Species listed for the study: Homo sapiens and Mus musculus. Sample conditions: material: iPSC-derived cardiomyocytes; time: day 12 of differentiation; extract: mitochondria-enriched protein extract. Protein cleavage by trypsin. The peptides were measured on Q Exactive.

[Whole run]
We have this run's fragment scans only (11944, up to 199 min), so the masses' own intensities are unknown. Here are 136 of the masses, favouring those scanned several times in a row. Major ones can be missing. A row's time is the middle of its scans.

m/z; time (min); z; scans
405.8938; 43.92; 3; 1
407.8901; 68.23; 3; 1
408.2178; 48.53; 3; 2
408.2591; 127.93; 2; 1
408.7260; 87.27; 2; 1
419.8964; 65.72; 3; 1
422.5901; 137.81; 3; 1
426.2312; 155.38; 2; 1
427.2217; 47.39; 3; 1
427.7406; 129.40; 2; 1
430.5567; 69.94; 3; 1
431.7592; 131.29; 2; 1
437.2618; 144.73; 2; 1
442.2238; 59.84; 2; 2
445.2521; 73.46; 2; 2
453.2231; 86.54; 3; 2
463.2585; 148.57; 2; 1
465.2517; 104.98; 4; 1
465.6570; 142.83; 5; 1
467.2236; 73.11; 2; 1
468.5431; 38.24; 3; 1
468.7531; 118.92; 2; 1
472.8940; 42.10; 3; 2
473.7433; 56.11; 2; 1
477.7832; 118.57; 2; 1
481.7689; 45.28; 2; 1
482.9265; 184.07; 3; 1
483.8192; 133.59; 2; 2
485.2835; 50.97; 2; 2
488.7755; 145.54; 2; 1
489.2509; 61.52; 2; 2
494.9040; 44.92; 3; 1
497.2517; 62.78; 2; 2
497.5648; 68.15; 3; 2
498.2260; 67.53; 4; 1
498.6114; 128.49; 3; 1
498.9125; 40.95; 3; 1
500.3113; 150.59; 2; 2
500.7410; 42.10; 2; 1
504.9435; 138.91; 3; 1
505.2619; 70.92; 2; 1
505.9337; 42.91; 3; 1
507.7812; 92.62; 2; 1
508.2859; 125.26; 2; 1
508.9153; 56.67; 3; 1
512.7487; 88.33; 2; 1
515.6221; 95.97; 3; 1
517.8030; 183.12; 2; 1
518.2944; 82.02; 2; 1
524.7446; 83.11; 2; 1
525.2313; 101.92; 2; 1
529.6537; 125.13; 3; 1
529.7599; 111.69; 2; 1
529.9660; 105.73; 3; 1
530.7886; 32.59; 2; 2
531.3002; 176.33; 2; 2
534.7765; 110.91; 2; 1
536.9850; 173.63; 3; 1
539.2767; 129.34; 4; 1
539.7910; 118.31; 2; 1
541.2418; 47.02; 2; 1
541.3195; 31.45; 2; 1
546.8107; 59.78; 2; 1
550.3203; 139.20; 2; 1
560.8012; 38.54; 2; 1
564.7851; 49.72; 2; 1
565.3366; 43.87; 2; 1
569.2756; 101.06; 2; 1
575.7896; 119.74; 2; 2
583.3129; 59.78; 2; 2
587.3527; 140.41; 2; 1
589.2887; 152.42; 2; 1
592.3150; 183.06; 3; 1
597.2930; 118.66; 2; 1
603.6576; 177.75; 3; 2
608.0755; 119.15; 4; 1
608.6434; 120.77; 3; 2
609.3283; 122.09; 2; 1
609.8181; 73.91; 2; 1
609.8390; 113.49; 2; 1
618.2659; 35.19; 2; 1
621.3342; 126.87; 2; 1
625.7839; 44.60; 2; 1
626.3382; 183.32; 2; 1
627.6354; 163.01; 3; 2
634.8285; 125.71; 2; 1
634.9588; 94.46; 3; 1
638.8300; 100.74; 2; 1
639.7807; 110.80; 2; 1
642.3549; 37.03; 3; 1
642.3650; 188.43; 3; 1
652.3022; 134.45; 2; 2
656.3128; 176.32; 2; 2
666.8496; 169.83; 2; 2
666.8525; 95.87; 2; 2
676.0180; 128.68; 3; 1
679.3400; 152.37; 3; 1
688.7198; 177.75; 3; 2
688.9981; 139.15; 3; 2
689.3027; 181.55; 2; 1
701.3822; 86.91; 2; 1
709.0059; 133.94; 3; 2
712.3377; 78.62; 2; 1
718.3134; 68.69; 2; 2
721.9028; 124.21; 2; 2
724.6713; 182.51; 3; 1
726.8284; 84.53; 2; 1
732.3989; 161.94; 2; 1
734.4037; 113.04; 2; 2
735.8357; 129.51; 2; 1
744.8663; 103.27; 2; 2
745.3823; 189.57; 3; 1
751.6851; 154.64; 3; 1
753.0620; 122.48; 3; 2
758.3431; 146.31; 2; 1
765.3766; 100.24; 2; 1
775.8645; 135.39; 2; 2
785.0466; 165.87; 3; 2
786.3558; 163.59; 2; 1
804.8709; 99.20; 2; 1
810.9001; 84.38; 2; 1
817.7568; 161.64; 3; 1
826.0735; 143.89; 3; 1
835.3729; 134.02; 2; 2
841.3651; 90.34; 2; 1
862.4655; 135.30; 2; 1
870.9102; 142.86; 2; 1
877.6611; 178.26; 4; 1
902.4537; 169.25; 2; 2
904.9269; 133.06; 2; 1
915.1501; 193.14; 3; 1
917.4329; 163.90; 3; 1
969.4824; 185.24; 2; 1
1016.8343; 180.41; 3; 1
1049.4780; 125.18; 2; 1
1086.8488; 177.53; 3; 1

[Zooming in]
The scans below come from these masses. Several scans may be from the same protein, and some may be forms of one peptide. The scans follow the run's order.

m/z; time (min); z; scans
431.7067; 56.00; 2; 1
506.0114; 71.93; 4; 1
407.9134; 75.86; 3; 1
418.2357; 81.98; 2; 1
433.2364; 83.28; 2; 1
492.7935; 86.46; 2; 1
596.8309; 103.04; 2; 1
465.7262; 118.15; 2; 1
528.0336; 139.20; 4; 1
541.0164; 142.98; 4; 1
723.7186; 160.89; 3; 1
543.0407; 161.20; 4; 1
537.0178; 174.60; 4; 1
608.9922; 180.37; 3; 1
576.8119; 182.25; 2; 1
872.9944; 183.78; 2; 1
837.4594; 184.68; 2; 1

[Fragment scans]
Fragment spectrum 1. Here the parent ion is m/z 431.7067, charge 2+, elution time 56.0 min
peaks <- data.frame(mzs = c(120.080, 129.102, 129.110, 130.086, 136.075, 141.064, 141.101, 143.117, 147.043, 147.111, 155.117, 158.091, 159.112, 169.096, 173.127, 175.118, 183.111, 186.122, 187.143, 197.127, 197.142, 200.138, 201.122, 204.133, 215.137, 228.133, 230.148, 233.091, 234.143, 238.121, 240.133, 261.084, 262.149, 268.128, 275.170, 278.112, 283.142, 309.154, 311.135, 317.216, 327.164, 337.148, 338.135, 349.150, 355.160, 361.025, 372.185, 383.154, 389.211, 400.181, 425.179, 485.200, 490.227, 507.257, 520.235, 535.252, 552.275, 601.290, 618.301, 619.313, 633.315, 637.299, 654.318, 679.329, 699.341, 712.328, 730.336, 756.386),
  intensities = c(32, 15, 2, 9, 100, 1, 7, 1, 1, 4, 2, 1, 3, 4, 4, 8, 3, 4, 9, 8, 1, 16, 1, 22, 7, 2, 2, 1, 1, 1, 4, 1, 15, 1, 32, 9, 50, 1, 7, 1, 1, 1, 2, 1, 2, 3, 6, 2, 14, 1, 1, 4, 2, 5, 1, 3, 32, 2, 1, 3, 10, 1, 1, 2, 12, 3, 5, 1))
Fragment assignments: 147.11 is y1; 275.17 is y2; 552.28 is y5; 699.34 is y6; 311.14 is b2; 129.10 is y1-H2O; 130.09 is y1-NH3; 535.25 is y5-NH3; 268.13 is y5-NH3^2; 283.14 is a2; 278.11 is int. GYG; 349.15 is int. YGQ; 425.18 is int. FGYG; 120.08 is Imm-F; 136.08 is Imm-Y
Matches:
- YFGYGQK	less likely
- YFYGGQK	less likely
The peaks leave doubt about the order of one residue pair.
From: Vitamin D 25-hydroxylase (CYP2R1, Q6VVX0), if the peptide is right

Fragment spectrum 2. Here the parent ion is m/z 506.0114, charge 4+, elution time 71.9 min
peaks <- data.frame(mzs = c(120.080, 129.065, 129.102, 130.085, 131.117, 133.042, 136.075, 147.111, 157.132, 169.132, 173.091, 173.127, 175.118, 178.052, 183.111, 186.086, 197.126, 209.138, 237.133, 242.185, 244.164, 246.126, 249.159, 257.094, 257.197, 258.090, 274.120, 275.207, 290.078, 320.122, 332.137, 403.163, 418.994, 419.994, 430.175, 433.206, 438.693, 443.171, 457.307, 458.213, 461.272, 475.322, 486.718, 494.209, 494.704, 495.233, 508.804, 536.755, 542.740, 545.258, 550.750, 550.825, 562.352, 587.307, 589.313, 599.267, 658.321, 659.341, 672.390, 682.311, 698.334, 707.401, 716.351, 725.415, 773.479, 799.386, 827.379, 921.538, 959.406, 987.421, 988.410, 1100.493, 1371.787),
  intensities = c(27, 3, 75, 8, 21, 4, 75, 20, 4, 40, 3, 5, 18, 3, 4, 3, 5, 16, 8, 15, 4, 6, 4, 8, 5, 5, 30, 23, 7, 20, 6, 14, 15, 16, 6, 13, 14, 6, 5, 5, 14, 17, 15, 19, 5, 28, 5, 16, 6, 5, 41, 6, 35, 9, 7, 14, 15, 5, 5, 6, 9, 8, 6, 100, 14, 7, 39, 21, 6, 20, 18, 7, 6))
Fragment assignments: 147.11 is y1; 275.21 is y2; 475.32 is y4; 562.35 is y5; 725.42 is y6; 921.54 is y8; 461.27 is y8^2; 274.12 is b2; 403.16 is b3; 458.21 is b7^2; 486.72 is b8^2; 1100.49 is b9; 550.75 is b9^2; 599.27 is b10^2; 129.10 is y1-H2O; 130.09 is y1-NH3; 257.20 is y2-H2O; 457.31 is y4-H2O; 707.40 is y6-H2O; 246.13 is a2; 169.13 is int. PV-CO; 186.09 is int. GQ; 197.13 is int. PV; 242.19 is int. LK; 258.09 is int. PC[+57.0215]; 290.08 is int. C[+57.0215]E; 443.17 is int. PC[+57.0215]GQ; 133.04 is Imm-C(cam); 136.08 is Imm-Y
Matches:
- IC[+57.0215]EVRPC[+57.0215]GQPVYSSLKK	almost certain
From: CCN family member 1 (CCN1, O00622)

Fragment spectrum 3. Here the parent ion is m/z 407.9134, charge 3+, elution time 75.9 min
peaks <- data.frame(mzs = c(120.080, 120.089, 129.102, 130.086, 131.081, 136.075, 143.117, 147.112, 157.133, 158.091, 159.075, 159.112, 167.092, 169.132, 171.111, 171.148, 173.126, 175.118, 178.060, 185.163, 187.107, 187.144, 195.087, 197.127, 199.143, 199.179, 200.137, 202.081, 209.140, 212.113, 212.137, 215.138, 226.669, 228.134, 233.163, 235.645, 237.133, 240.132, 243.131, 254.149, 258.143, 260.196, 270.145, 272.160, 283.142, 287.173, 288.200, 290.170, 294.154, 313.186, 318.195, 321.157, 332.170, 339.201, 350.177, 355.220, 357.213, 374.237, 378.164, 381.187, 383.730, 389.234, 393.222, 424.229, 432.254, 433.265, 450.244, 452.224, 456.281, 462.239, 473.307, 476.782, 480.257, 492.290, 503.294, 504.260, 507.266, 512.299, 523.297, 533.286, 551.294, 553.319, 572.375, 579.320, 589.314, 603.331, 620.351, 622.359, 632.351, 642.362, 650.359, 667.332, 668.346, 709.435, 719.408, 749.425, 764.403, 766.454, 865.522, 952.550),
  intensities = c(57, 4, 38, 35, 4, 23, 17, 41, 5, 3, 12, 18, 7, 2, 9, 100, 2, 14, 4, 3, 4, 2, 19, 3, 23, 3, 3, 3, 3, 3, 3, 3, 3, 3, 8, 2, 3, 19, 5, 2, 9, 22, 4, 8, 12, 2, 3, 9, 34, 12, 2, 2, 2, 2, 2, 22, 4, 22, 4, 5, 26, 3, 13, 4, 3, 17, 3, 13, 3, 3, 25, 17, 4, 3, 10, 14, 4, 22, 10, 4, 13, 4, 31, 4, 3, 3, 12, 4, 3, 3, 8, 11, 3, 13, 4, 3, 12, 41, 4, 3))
Fragment assignments: 147.11 is y1; 260.20 is y2; 187.14 is y3^2; 572.38 is y5; 709.44 is y6; 355.22 is y6^2; 952.55 is y8; 476.78 is y8^2; 171.11 is b2; 650.36 is b6; 129.10 is y1-H2O; 130.09 is y1-NH3; 553.32 is y10-NH3^2; 632.35 is b6-H2O; 143.12 is a2; 313.19 is int. QAL; 381.19 is int. DKH; 450.24 is int. HQAL; 480.26 is int. VDKH
Matches:
- VAVDKHQALLK	almost certain
From: Palmitoyl thioesterase CPT1C (CPT1C, Q8TCG5)

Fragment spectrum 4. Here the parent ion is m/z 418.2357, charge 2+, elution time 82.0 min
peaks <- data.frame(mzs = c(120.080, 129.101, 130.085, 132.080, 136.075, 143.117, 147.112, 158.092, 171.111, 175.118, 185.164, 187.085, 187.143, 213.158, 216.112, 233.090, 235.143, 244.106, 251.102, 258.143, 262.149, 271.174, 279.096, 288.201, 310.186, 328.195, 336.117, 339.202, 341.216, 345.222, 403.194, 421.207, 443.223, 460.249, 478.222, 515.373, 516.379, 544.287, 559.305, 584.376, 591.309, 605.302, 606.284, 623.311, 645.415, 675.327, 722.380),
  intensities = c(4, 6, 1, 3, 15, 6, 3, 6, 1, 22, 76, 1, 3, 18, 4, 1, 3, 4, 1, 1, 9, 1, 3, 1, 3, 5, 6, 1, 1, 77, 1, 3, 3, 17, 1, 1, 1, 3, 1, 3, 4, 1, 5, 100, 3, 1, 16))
Fragment assignments: 175.12 is y1; 288.20 is y2; 345.22 is y3; 460.25 is y4; 623.31 is y5; 722.38 is y6; 213.16 is b2; 158.09 is y1-NH3; 271.17 is y2-NH3; 328.20 is y3-NH3; 443.22 is y4-NH3; 605.30 is y5-H2O; 606.28 is y5-NH3; 185.16 is a2; 143.12 is int. GI-CO; 171.11 is int. GI; 251.10 is int. YD-CO; 279.10 is int. YD; 336.12 is int. YDG; 136.08 is Imm-Y
Matches:
- LVYDGIR	almost certain
From: Catenin alpha-1 (CTNNA1, P35221)

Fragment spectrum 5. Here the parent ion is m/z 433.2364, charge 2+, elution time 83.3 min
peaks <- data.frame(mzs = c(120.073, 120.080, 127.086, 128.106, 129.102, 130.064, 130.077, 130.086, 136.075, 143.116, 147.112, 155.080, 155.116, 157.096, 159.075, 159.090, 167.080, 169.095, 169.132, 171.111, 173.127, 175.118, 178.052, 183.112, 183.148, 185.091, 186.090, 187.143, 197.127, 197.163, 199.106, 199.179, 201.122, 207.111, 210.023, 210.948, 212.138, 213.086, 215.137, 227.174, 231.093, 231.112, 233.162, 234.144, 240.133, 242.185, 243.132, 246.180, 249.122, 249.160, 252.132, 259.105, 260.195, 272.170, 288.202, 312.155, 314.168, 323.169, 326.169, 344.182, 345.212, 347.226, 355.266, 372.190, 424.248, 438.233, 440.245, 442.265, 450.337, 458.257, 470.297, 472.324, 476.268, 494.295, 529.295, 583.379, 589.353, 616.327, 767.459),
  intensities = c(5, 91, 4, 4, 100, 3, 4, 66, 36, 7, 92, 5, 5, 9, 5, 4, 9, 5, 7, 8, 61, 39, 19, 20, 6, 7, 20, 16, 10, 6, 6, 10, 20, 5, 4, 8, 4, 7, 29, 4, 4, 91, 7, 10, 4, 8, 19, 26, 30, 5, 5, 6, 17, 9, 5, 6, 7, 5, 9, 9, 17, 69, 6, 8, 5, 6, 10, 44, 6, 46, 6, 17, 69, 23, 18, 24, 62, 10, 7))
Fragment assignments: none
Matches: unassigned

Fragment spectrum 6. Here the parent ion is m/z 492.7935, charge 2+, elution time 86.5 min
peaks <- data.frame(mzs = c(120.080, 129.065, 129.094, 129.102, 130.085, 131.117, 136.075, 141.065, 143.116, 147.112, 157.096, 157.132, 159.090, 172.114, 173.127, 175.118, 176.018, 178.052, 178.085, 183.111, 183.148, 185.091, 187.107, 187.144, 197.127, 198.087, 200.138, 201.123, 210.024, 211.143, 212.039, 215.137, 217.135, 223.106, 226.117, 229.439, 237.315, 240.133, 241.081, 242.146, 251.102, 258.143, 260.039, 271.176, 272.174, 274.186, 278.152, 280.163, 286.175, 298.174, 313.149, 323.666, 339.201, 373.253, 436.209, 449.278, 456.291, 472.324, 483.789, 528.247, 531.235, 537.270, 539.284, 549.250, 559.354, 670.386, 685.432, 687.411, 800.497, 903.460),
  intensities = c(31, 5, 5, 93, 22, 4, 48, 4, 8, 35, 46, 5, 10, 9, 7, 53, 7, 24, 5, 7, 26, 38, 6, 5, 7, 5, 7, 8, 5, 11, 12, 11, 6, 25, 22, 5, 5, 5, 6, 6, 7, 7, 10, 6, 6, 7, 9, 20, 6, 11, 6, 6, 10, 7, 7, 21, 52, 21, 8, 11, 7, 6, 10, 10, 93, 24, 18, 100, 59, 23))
Fragment assignments: 175.12 is y1; 274.19 is y2; 373.25 is y3; 472.32 is y4; 559.35 is y5; 687.41 is y6; 800.50 is y7; 449.28 is y8^2; 185.09 is b2; 298.17 is b3; 271.18 is y5-H2O^2; 670.39 is y6-NH3; 280.16 is b3-H2O; 157.10 is a2; 483.79 is parent-H2O^2; 183.15 is int. PL-CO; 187.11 is int. SV; 211.14 is int. PL; 242.15 is int. LQ; 286.18 is int. SVV; 339.20 is int. PLQ
Matches:
- SPLQSVVVR	almost certain
From: Thyroid hormone receptor-associated protein 3 (THRAP3, Q9Y2W1)

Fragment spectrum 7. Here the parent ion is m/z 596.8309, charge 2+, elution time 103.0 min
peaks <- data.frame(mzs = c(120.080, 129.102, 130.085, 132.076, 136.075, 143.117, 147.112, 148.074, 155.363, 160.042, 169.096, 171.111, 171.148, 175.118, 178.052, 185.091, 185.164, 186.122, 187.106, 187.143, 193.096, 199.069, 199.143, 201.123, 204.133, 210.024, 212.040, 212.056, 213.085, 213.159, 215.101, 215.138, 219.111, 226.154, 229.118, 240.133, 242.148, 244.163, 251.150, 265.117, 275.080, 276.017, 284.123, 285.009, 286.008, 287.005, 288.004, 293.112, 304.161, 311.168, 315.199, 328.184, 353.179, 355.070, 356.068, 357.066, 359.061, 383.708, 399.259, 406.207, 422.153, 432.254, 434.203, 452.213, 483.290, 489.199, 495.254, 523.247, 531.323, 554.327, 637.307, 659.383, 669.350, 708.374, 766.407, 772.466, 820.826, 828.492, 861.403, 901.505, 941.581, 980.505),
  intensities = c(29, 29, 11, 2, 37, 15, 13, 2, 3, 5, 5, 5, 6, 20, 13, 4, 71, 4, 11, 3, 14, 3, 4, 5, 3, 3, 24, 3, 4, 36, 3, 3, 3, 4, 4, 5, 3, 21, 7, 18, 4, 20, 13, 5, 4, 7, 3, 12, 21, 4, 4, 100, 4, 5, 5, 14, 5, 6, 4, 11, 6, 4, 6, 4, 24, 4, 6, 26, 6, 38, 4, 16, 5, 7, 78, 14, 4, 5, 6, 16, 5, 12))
Fragment assignments: 147.11 is y1; 244.16 is y2; 315.20 is y3; 483.29 is y5; 554.33 is y6; 669.35 is y7; 766.41 is y8; 383.71 is y8^2; 980.51 is y10; 213.16 is b2; 328.18 is b3; 129.10 is y1-H2O; 130.09 is y1-NH3; 226.15 is y2-H2O; 185.16 is a2; 169.10 is int. AP; 185.09 is int. PD-CO; 187.11 is int. DV-CO; 201.12 is int. ID-CO; 213.09 is int. PD; 215.10 is int. DV; 229.12 is int. ID; 240.13 is int. APA; 284.12 is int. PDA; 311.17 is int. APAA; 452.21 is int. PDAPA; 523.25 is int. PDAPAA
Matches:
- VIDVPDAPAAPK	almost certain
From: Myosin-binding protein C, cardiac-type (MYBPC3, Q14896)

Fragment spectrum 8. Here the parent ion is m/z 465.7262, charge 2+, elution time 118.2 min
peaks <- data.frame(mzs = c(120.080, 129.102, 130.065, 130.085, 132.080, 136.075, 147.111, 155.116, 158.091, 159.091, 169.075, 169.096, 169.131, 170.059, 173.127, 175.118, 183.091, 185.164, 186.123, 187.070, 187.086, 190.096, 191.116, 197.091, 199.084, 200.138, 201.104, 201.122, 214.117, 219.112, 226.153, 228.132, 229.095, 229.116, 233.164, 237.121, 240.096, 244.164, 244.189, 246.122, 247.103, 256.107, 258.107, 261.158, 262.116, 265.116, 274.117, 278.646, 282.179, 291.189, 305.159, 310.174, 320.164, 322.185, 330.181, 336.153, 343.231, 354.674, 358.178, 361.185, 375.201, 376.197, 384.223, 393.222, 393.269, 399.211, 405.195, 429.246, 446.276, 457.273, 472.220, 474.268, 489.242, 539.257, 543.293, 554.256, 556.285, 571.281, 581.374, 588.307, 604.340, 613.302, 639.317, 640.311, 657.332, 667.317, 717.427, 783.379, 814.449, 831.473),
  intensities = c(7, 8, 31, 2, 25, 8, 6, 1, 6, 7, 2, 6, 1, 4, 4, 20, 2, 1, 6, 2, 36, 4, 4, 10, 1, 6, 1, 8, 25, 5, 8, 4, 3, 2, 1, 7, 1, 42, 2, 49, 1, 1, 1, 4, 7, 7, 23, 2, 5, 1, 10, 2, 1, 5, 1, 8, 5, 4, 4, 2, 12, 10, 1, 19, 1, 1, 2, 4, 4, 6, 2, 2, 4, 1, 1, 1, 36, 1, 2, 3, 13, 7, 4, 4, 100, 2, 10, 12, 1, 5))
Fragment assignments: none
Matches: not identified

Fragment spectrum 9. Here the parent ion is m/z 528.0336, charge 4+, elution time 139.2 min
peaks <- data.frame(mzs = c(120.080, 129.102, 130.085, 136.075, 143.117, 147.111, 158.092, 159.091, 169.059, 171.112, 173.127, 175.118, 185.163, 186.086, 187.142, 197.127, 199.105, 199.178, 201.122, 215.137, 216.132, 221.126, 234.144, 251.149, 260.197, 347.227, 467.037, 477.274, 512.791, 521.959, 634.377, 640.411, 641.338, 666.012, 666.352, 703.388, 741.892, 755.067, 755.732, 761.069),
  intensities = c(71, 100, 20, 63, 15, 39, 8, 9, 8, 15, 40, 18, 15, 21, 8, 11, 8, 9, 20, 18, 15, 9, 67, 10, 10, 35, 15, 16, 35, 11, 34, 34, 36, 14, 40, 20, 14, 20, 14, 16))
Fragment assignments: 147.11 is y1; 234.14 is y2; 347.23 is y3; 703.39 is y6; 477.27 is y8^2; 512.79 is y9^2; 741.89 is y13^2; 666.01 is y18^3; 171.11 is b2; 129.10 is y1-H2O; 130.09 is y1-NH3; 216.13 is y2-H2O; 143.12 is a2
Matches:
- LGQAEKTELDAHLENLLSK	almost certain
From: Endophilin-B1 (SH3GLB1, Q9Y371)

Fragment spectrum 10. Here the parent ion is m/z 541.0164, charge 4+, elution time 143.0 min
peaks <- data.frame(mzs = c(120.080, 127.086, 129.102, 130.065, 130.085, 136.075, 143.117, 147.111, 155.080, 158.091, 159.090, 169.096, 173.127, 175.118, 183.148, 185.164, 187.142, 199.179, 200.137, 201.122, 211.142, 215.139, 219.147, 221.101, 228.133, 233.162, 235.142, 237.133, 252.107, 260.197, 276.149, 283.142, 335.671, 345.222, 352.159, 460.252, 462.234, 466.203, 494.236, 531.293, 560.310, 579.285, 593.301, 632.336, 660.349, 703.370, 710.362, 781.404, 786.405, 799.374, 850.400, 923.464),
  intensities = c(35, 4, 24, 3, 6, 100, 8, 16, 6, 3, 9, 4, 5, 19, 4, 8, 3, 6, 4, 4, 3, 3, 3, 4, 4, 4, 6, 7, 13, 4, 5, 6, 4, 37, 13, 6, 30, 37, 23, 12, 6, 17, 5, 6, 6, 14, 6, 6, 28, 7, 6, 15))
Fragment assignments: 175.12 is y1; 345.22 is y3; 460.25 is y4; 531.29 is y5; 632.34 is y6; 703.37 is y7; 850.40 is y8; 494.24 is y9^2; 710.36 is y13^2; 352.16 is b3; 466.20 is b4; 579.29 is b5; 799.37 is b7; 158.09 is y1-NH3; 786.41 is y8-CH4SO; 923.46 is y9-CH4SO; 462.23 is y9-CH4SO^2; 200.14 is int. NI-CO; 228.13 is int. NI; 237.13 is int. VH; 252.11 is int. HN; 136.08 is Imm-Y
Matches:
- DVHNIYGLYVHM[+15.9949]ATADGLR	almost certain
From: Neutral alpha-glucosidase AB (GANAB, Q14697)

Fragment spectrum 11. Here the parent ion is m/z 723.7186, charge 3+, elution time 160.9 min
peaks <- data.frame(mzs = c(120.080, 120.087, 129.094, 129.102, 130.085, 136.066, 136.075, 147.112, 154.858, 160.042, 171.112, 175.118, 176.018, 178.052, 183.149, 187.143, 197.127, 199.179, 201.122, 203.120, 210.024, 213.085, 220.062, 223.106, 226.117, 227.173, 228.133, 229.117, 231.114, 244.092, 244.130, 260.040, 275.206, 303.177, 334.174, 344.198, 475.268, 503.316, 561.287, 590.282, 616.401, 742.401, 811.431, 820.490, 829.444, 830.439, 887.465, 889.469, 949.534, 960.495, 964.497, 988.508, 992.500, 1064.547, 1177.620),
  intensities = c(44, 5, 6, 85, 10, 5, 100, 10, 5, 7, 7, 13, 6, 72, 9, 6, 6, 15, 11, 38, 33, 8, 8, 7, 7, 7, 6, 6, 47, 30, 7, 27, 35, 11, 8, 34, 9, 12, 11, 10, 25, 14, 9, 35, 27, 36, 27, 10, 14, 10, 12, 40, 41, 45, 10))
Fragment assignments: 147.11 is y1; 275.21 is y2; 503.32 is y4; 616.40 is y5; 820.49 is y7; 949.53 is y8; 475.27 is y8^2; 1064.55 is y9; 964.50 is y18^2; 742.40 is b8; 829.44 is b9; 992.50 is b10; 129.10 is y1-H2O; 130.09 is y1-NH3; 811.43 is b9-H2O; 228.13 is int. LGG; 120.08 is Imm-F; 136.08 is Imm-Y
Matches:
- KLGGSLADSYLDEGFLLDKK	almost certain
From: T-complex protein 1 subunit beta (CCT2, P78371)

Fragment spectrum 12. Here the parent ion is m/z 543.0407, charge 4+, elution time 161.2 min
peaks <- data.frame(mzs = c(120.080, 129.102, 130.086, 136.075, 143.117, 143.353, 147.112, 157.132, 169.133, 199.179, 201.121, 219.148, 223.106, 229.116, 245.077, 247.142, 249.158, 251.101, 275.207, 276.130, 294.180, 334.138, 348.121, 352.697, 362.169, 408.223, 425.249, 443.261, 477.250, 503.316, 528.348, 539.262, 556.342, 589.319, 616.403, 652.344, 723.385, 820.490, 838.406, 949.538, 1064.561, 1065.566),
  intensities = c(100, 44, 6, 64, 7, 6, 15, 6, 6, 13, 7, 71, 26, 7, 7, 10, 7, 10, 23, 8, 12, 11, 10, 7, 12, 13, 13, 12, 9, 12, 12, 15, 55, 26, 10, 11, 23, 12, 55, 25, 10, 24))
The same neutral mass as scan 11, at another charge and at about the same time. Shared peaks include scan 11's y1, y2, y4, y5, y7, y8 and y9.
Fragment assignments: 147.11 is y1; 275.21 is y2; 503.32 is y4; 616.40 is y5; 820.49 is y7; 949.54 is y8; 1064.56 is y9; 589.32 is y10^2; 443.26 is b5; 556.34 is b6; 129.10 is y1-H2O; 130.09 is y1-NH3; 425.25 is b5-H2O; 528.35 is a6; 201.12 is int. SL; 223.11 is int. SY-CO; 229.12 is int. LD; 245.08 is int. DE; 251.10 is int. SY; 334.14 is int. EGF; 120.08 is Imm-F; 136.08 is Imm-Y
Matches:
- KLGGSLADSYLDEGFLLDKK	almost certain
From: T-complex protein 1 subunit beta (CCT2, P78371)

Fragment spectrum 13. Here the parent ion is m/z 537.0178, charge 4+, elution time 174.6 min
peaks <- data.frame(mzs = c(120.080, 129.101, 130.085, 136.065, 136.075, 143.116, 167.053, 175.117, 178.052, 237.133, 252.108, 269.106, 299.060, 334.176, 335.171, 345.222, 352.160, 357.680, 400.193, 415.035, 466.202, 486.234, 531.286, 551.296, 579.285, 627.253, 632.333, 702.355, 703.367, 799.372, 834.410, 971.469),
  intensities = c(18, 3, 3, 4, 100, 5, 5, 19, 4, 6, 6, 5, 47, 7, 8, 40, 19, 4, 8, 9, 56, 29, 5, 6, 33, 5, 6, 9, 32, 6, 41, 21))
Against scan 10, this peptide measures about 15.99 Da lighter. The peaks in common include that scan's b4, b5, b7, y1, y3, y5, y6 and y7. Shifted by that mass, divided by the ion's charge: that scan's y8 to 834.41, y9^2 to 486.23, y13^2 to 702.36.
Fragment assignments: 175.12 is y1; 345.22 is y3; 531.29 is y5; 632.33 is y6; 703.37 is y7; 834.41 is y8; 971.47 is y9; 486.23 is y9^2; 702.36 is y13^2; 352.16 is b3; 466.20 is b4; 579.29 is b5; 799.37 is b7; 400.19 is b7^2; 237.13 is int. VH; 252.11 is int. HN; 269.11 is int. HM; 334.18 is int. IYG; 136.08 is Imm-Y
Matches:
- DVHNIYGLYVHMATADGLR	almost certain
From: Neutral alpha-glucosidase AB (GANAB, Q14697)

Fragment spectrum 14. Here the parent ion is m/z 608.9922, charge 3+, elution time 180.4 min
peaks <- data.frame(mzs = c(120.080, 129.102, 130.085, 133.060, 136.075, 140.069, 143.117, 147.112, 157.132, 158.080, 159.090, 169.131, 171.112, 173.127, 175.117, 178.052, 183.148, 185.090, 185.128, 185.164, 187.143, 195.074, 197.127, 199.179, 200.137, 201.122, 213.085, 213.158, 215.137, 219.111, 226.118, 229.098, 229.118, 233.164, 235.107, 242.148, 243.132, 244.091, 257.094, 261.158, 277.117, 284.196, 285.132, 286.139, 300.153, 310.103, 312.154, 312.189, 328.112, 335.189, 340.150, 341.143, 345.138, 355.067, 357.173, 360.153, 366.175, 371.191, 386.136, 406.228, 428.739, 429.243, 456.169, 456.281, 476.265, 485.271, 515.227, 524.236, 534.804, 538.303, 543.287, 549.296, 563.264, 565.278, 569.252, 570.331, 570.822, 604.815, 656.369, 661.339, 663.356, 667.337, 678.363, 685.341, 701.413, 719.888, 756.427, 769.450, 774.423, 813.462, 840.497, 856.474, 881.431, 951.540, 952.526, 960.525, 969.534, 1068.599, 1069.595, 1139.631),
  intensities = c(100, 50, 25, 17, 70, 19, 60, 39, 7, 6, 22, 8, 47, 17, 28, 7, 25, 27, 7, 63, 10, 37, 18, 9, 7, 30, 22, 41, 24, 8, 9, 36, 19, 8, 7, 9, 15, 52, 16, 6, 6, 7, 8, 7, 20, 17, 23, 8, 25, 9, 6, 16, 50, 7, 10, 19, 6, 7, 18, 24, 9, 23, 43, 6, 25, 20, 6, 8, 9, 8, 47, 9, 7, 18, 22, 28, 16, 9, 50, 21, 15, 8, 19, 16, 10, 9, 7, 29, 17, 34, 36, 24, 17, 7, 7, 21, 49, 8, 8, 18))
Fragment assignments: 147.11 is y1; 335.19 is y3; 406.23 is y4; 543.29 is y5; 656.37 is y6; 769.45 is y7; 840.50 is y8; 969.53 is y9; 485.27 is y9^2; 1068.60 is y10; 534.80 is y10^2; 1139.63 is y11; 570.33 is y11^2; 129.10 is y1-H2O; 130.09 is y1-NH3; 476.27 is y9-H2O^2; 213.09 is b2-H2O; 328.11 is b3-H2O; 456.17 is b4-H2O; 569.25 is b5-H2O; 284.20 is int. LVA; 300.15 is int. AVE; 345.14 is int. TDQ; 357.17 is int. DQL; 371.19 is int. AVEA; 1069.60 is y10+i
Matches:
- ETDQLVAVEALIHASTK	almost certain
From: Protein unc-45 homolog B (UNC45B, Q8IWX7)

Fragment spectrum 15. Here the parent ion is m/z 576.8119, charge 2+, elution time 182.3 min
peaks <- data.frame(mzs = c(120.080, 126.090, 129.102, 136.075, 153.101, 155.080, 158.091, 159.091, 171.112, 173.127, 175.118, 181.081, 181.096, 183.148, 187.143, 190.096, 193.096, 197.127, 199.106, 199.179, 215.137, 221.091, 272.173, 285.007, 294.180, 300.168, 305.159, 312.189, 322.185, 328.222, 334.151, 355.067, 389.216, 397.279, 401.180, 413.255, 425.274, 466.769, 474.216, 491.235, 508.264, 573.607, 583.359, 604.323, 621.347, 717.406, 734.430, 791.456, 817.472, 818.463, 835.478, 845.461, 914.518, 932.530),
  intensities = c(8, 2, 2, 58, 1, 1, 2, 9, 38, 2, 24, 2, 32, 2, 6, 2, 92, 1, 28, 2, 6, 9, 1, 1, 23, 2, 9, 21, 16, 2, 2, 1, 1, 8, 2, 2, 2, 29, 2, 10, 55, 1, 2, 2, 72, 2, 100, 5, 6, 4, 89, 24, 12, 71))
Fragment assignments: 175.12 is y1; 322.19 is y2; 508.26 is y3; 621.35 is y4; 734.43 is y5; 835.48 is y6; 932.53 is y7; 466.77 is y7^2; 221.09 is b2; 158.09 is y1-NH3; 305.16 is y2-NH3; 491.24 is y3-NH3; 604.32 is y4-NH3; 717.41 is y5-NH3; 817.47 is y6-H2O; 914.52 is y7-H2O; 401.18 is b4-H2O; 193.10 is a2; 171.11 is int. PT-CO; 181.10 is int. PT-H2O; 187.14 is int. TL-CO; 197.13 is int. TL-H2O; 199.11 is int. PT; 215.14 is int. TL; 272.17 is int. LW-CO; 294.18 is int. PTL-H2O; 300.17 is int. LW; 312.19 is int. PTL; 328.22 is int. TLL; 334.15 is int. WF; 413.26 is int. LLW; 425.27 is int. PTLL; 120.08 is Imm-F; 136.08 is Imm-Y; 159.09 is Imm-W
Matches:
- GYPTLLWFR	almost certain
From: Thioredoxin domain-containing protein 5 (TXNDC5, Q8NBS9)

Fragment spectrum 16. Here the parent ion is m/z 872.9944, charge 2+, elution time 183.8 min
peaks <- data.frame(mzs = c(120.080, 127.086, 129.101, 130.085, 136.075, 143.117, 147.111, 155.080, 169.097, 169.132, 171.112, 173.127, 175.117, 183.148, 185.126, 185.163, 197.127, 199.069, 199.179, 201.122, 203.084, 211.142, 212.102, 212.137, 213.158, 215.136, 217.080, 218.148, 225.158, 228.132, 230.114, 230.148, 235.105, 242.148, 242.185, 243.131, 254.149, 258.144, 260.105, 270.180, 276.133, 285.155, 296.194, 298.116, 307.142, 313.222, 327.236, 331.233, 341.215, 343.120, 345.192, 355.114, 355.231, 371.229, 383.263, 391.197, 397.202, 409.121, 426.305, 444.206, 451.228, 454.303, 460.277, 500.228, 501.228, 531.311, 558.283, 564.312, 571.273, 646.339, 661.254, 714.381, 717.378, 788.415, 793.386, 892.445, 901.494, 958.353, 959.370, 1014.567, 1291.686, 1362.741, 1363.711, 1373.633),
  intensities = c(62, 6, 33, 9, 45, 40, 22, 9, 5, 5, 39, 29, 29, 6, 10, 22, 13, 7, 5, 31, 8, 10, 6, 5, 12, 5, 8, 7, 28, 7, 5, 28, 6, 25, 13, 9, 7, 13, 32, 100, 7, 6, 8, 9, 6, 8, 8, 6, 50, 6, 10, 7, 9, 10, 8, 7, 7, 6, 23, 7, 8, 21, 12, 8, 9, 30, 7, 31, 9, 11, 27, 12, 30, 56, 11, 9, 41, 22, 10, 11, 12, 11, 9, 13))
Fragment assignments: 147.11 is y1; 218.15 is y2; 331.23 is y3; 460.28 is y4; 531.31 is y5; 646.34 is y6; 717.38 is y7; 788.42 is y8; 901.49 is y9; 1014.57 is y10; 1291.69 is y12; 1362.74 is y13; 171.11 is b2; 270.18 is b3; 383.26 is b4; 454.30 is b5; 129.10 is y1-H2O; 130.09 is y1-NH3; 201.12 is y2-NH3; 313.22 is y3-H2O; 714.38 is b7-NH3; 143.12 is a2; 242.19 is a3; 426.31 is a5; 185.13 is int. IA; 185.16 is int. LV-CO; 213.16 is int. LV; 215.14 is int. EL-CO; 228.13 is int. NL; 235.11 is int. AY; 243.13 is int. EL; 341.22 is int. NLL; 391.20 is int. YNL; 136.08 is Imm-Y
Matches:
- GLVIAYNLLAADAELAK	almost certain
From: Protein unc-45 homolog B (UNC45B, Q8IWX7)

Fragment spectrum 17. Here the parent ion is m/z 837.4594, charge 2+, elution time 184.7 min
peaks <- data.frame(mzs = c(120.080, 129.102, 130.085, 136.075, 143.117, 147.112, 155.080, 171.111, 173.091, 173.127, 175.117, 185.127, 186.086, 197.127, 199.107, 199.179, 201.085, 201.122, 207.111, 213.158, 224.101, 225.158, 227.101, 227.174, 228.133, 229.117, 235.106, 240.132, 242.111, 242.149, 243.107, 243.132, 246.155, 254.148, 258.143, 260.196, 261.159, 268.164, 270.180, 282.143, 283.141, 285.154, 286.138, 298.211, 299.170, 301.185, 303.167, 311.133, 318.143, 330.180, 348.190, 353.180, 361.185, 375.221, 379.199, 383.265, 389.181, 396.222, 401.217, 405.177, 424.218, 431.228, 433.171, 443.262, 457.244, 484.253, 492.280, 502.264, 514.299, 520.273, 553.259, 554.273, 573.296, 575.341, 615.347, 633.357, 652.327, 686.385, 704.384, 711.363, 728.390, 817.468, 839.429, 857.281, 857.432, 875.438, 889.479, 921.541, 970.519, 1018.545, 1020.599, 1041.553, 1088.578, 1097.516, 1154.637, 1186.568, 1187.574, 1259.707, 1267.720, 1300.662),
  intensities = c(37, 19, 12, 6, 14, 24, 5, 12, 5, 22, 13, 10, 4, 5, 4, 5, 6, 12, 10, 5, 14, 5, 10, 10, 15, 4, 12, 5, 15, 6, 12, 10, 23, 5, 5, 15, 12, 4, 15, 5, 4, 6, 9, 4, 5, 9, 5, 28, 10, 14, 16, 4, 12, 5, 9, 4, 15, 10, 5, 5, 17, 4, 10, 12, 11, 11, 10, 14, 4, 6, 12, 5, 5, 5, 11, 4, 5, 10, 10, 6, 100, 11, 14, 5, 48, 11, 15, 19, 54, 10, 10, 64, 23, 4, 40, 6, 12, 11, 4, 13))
Fragment assignments: 175.12 is y1; 246.16 is y2; 728.39 is y6; 857.43 is y7; 970.52 is y8; 1041.55 is y9; 1154.64 is y10; 1267.72 is y11; 173.09 is b2; 520.27 is b5; 633.36 is b6; 711.36 is y6-NH3; 839.43 is y7-H2O; 155.08 is b2-H2O; 242.11 is b3-H2O; 389.18 is b4-H2O; 502.26 is b5-H2O; 615.35 is b6-H2O; 686.39 is b7-H2O; 492.28 is a5; 298.21 is int. LLA; 330.18 is int. SFL-H2O; 348.19 is int. SFL; 120.08 is Imm-F
Matches:
- ATSFLLALEPE[+14.0157]LEAR	about even
- ATSFLLALEPELE[+14.0157]AR	about even
The fragments leave the site open.
From: Dolichyl-diphosphooligosaccharide--protein glycosyltransferase subunit 1 (RPN1, P04843)

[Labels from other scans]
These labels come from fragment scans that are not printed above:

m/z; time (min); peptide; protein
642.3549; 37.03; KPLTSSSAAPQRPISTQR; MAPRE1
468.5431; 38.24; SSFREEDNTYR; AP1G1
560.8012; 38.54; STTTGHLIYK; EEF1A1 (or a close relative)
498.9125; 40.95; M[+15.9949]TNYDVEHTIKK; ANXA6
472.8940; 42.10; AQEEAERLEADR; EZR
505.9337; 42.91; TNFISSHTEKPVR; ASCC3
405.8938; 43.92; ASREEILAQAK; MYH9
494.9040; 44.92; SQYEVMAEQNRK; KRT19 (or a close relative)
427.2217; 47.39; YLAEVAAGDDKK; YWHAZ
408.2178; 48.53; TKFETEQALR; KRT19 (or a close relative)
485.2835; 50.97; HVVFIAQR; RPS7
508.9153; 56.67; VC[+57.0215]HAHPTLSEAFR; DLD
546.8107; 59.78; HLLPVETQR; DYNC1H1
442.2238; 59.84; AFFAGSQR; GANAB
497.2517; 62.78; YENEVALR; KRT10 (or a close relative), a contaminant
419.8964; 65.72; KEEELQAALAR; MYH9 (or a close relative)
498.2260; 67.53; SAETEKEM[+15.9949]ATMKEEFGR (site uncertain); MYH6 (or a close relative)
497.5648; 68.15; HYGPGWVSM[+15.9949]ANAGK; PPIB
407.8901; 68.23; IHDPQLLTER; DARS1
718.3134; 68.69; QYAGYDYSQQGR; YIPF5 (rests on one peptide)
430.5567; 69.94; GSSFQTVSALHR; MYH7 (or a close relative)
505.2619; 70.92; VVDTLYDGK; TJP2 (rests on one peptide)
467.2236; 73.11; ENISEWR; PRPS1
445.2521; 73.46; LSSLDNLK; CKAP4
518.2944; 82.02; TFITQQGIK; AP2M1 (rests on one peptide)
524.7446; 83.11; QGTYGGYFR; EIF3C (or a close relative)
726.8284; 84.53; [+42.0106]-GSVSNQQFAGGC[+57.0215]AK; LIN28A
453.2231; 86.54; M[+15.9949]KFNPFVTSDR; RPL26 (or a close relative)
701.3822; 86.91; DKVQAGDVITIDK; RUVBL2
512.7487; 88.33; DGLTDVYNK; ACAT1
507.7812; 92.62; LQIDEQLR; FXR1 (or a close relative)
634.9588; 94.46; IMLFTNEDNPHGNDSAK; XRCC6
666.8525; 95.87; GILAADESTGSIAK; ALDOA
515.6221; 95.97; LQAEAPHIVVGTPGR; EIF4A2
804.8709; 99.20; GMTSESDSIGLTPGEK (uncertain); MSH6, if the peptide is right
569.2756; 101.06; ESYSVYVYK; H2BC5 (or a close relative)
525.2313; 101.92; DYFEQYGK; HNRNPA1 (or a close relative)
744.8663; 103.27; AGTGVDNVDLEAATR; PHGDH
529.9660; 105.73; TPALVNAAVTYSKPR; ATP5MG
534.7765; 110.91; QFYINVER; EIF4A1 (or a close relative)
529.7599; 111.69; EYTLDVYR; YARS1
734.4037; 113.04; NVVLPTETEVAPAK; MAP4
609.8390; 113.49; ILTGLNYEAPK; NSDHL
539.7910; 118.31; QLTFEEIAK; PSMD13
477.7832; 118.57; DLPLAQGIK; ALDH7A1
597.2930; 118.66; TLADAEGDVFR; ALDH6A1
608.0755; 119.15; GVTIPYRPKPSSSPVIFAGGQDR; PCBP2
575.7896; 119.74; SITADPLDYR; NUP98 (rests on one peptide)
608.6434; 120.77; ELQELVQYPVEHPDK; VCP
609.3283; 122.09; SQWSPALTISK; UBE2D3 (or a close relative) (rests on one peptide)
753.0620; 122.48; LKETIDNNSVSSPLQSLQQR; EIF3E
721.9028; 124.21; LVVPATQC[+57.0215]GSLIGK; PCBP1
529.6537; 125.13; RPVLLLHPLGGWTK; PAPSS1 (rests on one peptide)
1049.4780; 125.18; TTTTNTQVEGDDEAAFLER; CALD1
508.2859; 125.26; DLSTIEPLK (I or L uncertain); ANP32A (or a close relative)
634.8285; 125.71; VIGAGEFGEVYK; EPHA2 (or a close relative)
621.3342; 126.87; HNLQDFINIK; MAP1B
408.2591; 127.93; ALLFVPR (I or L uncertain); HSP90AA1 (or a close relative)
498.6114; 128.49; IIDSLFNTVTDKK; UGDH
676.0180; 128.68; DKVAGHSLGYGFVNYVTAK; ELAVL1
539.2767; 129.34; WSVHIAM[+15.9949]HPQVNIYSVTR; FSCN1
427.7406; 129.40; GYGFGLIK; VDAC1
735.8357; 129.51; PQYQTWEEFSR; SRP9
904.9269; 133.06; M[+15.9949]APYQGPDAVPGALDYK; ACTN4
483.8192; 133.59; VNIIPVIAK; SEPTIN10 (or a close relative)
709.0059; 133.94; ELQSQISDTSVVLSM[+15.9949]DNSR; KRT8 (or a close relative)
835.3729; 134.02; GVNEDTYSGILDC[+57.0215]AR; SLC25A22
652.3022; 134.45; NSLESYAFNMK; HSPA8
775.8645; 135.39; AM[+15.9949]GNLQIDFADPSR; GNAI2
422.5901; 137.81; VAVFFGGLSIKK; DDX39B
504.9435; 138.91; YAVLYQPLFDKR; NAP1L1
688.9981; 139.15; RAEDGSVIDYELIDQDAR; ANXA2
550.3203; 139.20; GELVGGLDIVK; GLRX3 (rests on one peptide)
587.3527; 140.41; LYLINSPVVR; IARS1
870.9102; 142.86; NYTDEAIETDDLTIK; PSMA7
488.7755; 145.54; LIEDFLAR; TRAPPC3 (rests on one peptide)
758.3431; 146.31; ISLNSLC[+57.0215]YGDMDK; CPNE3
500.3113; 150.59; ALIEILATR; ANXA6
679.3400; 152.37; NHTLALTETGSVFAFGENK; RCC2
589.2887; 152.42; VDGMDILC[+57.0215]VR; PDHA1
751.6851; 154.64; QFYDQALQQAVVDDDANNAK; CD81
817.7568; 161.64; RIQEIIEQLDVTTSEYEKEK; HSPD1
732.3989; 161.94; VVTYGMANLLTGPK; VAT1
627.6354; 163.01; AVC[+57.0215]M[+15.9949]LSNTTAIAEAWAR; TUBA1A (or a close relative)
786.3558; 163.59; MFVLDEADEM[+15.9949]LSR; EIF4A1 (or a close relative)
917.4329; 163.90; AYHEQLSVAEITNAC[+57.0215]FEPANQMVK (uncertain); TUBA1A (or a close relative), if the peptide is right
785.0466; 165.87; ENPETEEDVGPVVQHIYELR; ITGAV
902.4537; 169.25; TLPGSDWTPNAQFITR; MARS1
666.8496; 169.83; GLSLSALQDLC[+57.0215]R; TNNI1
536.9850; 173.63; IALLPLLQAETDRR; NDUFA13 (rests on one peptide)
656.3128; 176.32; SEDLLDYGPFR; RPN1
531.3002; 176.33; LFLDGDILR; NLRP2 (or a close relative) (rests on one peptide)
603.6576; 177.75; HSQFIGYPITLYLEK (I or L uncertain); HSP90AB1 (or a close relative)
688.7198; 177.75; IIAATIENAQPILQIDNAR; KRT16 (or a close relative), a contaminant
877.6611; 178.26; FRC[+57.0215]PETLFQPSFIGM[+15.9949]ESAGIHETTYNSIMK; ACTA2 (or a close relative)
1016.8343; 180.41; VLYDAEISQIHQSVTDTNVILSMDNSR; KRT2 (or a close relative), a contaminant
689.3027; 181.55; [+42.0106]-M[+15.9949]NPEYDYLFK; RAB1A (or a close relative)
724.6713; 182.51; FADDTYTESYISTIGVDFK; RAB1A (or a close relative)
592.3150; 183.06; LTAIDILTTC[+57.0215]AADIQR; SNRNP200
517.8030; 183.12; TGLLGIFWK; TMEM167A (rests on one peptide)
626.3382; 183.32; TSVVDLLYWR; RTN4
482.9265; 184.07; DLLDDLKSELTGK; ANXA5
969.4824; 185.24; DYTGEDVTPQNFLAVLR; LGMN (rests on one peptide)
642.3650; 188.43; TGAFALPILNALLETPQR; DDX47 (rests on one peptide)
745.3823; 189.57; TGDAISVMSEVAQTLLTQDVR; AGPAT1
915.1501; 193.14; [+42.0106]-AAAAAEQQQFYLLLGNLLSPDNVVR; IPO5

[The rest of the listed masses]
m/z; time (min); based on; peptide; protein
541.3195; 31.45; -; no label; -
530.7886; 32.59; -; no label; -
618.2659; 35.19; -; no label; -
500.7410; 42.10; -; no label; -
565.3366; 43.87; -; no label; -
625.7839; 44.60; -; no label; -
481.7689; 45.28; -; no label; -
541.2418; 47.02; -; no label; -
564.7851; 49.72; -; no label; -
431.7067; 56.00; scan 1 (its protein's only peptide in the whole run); YFGYGQK (only a guess); CYP2R1, if the peptide is right (rests on one peptide)
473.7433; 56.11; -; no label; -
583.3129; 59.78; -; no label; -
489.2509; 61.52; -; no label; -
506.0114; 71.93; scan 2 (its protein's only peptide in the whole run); IC[+57.0215]EVRPC[+57.0215]GQPVYSSLKK; CCN1 (rests on one peptide)
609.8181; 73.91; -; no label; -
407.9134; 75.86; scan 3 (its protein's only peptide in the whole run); VAVDKHQALLK; CPT1C (rests on one peptide)
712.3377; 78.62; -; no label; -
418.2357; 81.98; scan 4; LVYDGIR; CTNNA1
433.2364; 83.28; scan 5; no label; -
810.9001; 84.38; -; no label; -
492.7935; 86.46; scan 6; SPLQSVVVR; THRAP3
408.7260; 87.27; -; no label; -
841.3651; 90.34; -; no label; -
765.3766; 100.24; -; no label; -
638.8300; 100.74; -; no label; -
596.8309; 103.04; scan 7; VIDVPDAPAAPK; MYBPC3
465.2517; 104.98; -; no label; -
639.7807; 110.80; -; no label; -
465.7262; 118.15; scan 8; no label; -
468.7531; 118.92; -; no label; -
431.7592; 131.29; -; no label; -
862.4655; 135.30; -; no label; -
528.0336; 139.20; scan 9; LGQAEKTELDAHLENLLSK; SH3GLB1
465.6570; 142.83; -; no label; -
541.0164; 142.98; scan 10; DVHNIYGLYVHM[+15.9949]ATADGLR; GANAB
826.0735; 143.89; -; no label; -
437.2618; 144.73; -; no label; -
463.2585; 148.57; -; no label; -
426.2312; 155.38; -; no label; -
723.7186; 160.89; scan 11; KLGGSLADSYLDEGFLLDKK; CCT2
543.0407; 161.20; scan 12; KLGGSLADSYLDEGFLLDKK; CCT2
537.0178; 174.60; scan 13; DVHNIYGLYVHMATADGLR; GANAB
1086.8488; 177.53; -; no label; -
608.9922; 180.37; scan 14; ETDQLVAVEALIHASTK; UNC45B
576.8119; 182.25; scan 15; GYPTLLWFR; TXNDC5
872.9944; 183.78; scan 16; GLVIAYNLLAADAELAK; UNC45B
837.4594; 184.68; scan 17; ATSFLLALEPE[+14.0157]LEAR (site uncertain); RPN1

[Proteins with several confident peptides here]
- Scans 14 and 16: 2 peptides of Protein unc-45 homolog B (UNC45B, Q8IWX7). These scans cover residues 435-451 and 868-884 of its 931 residues.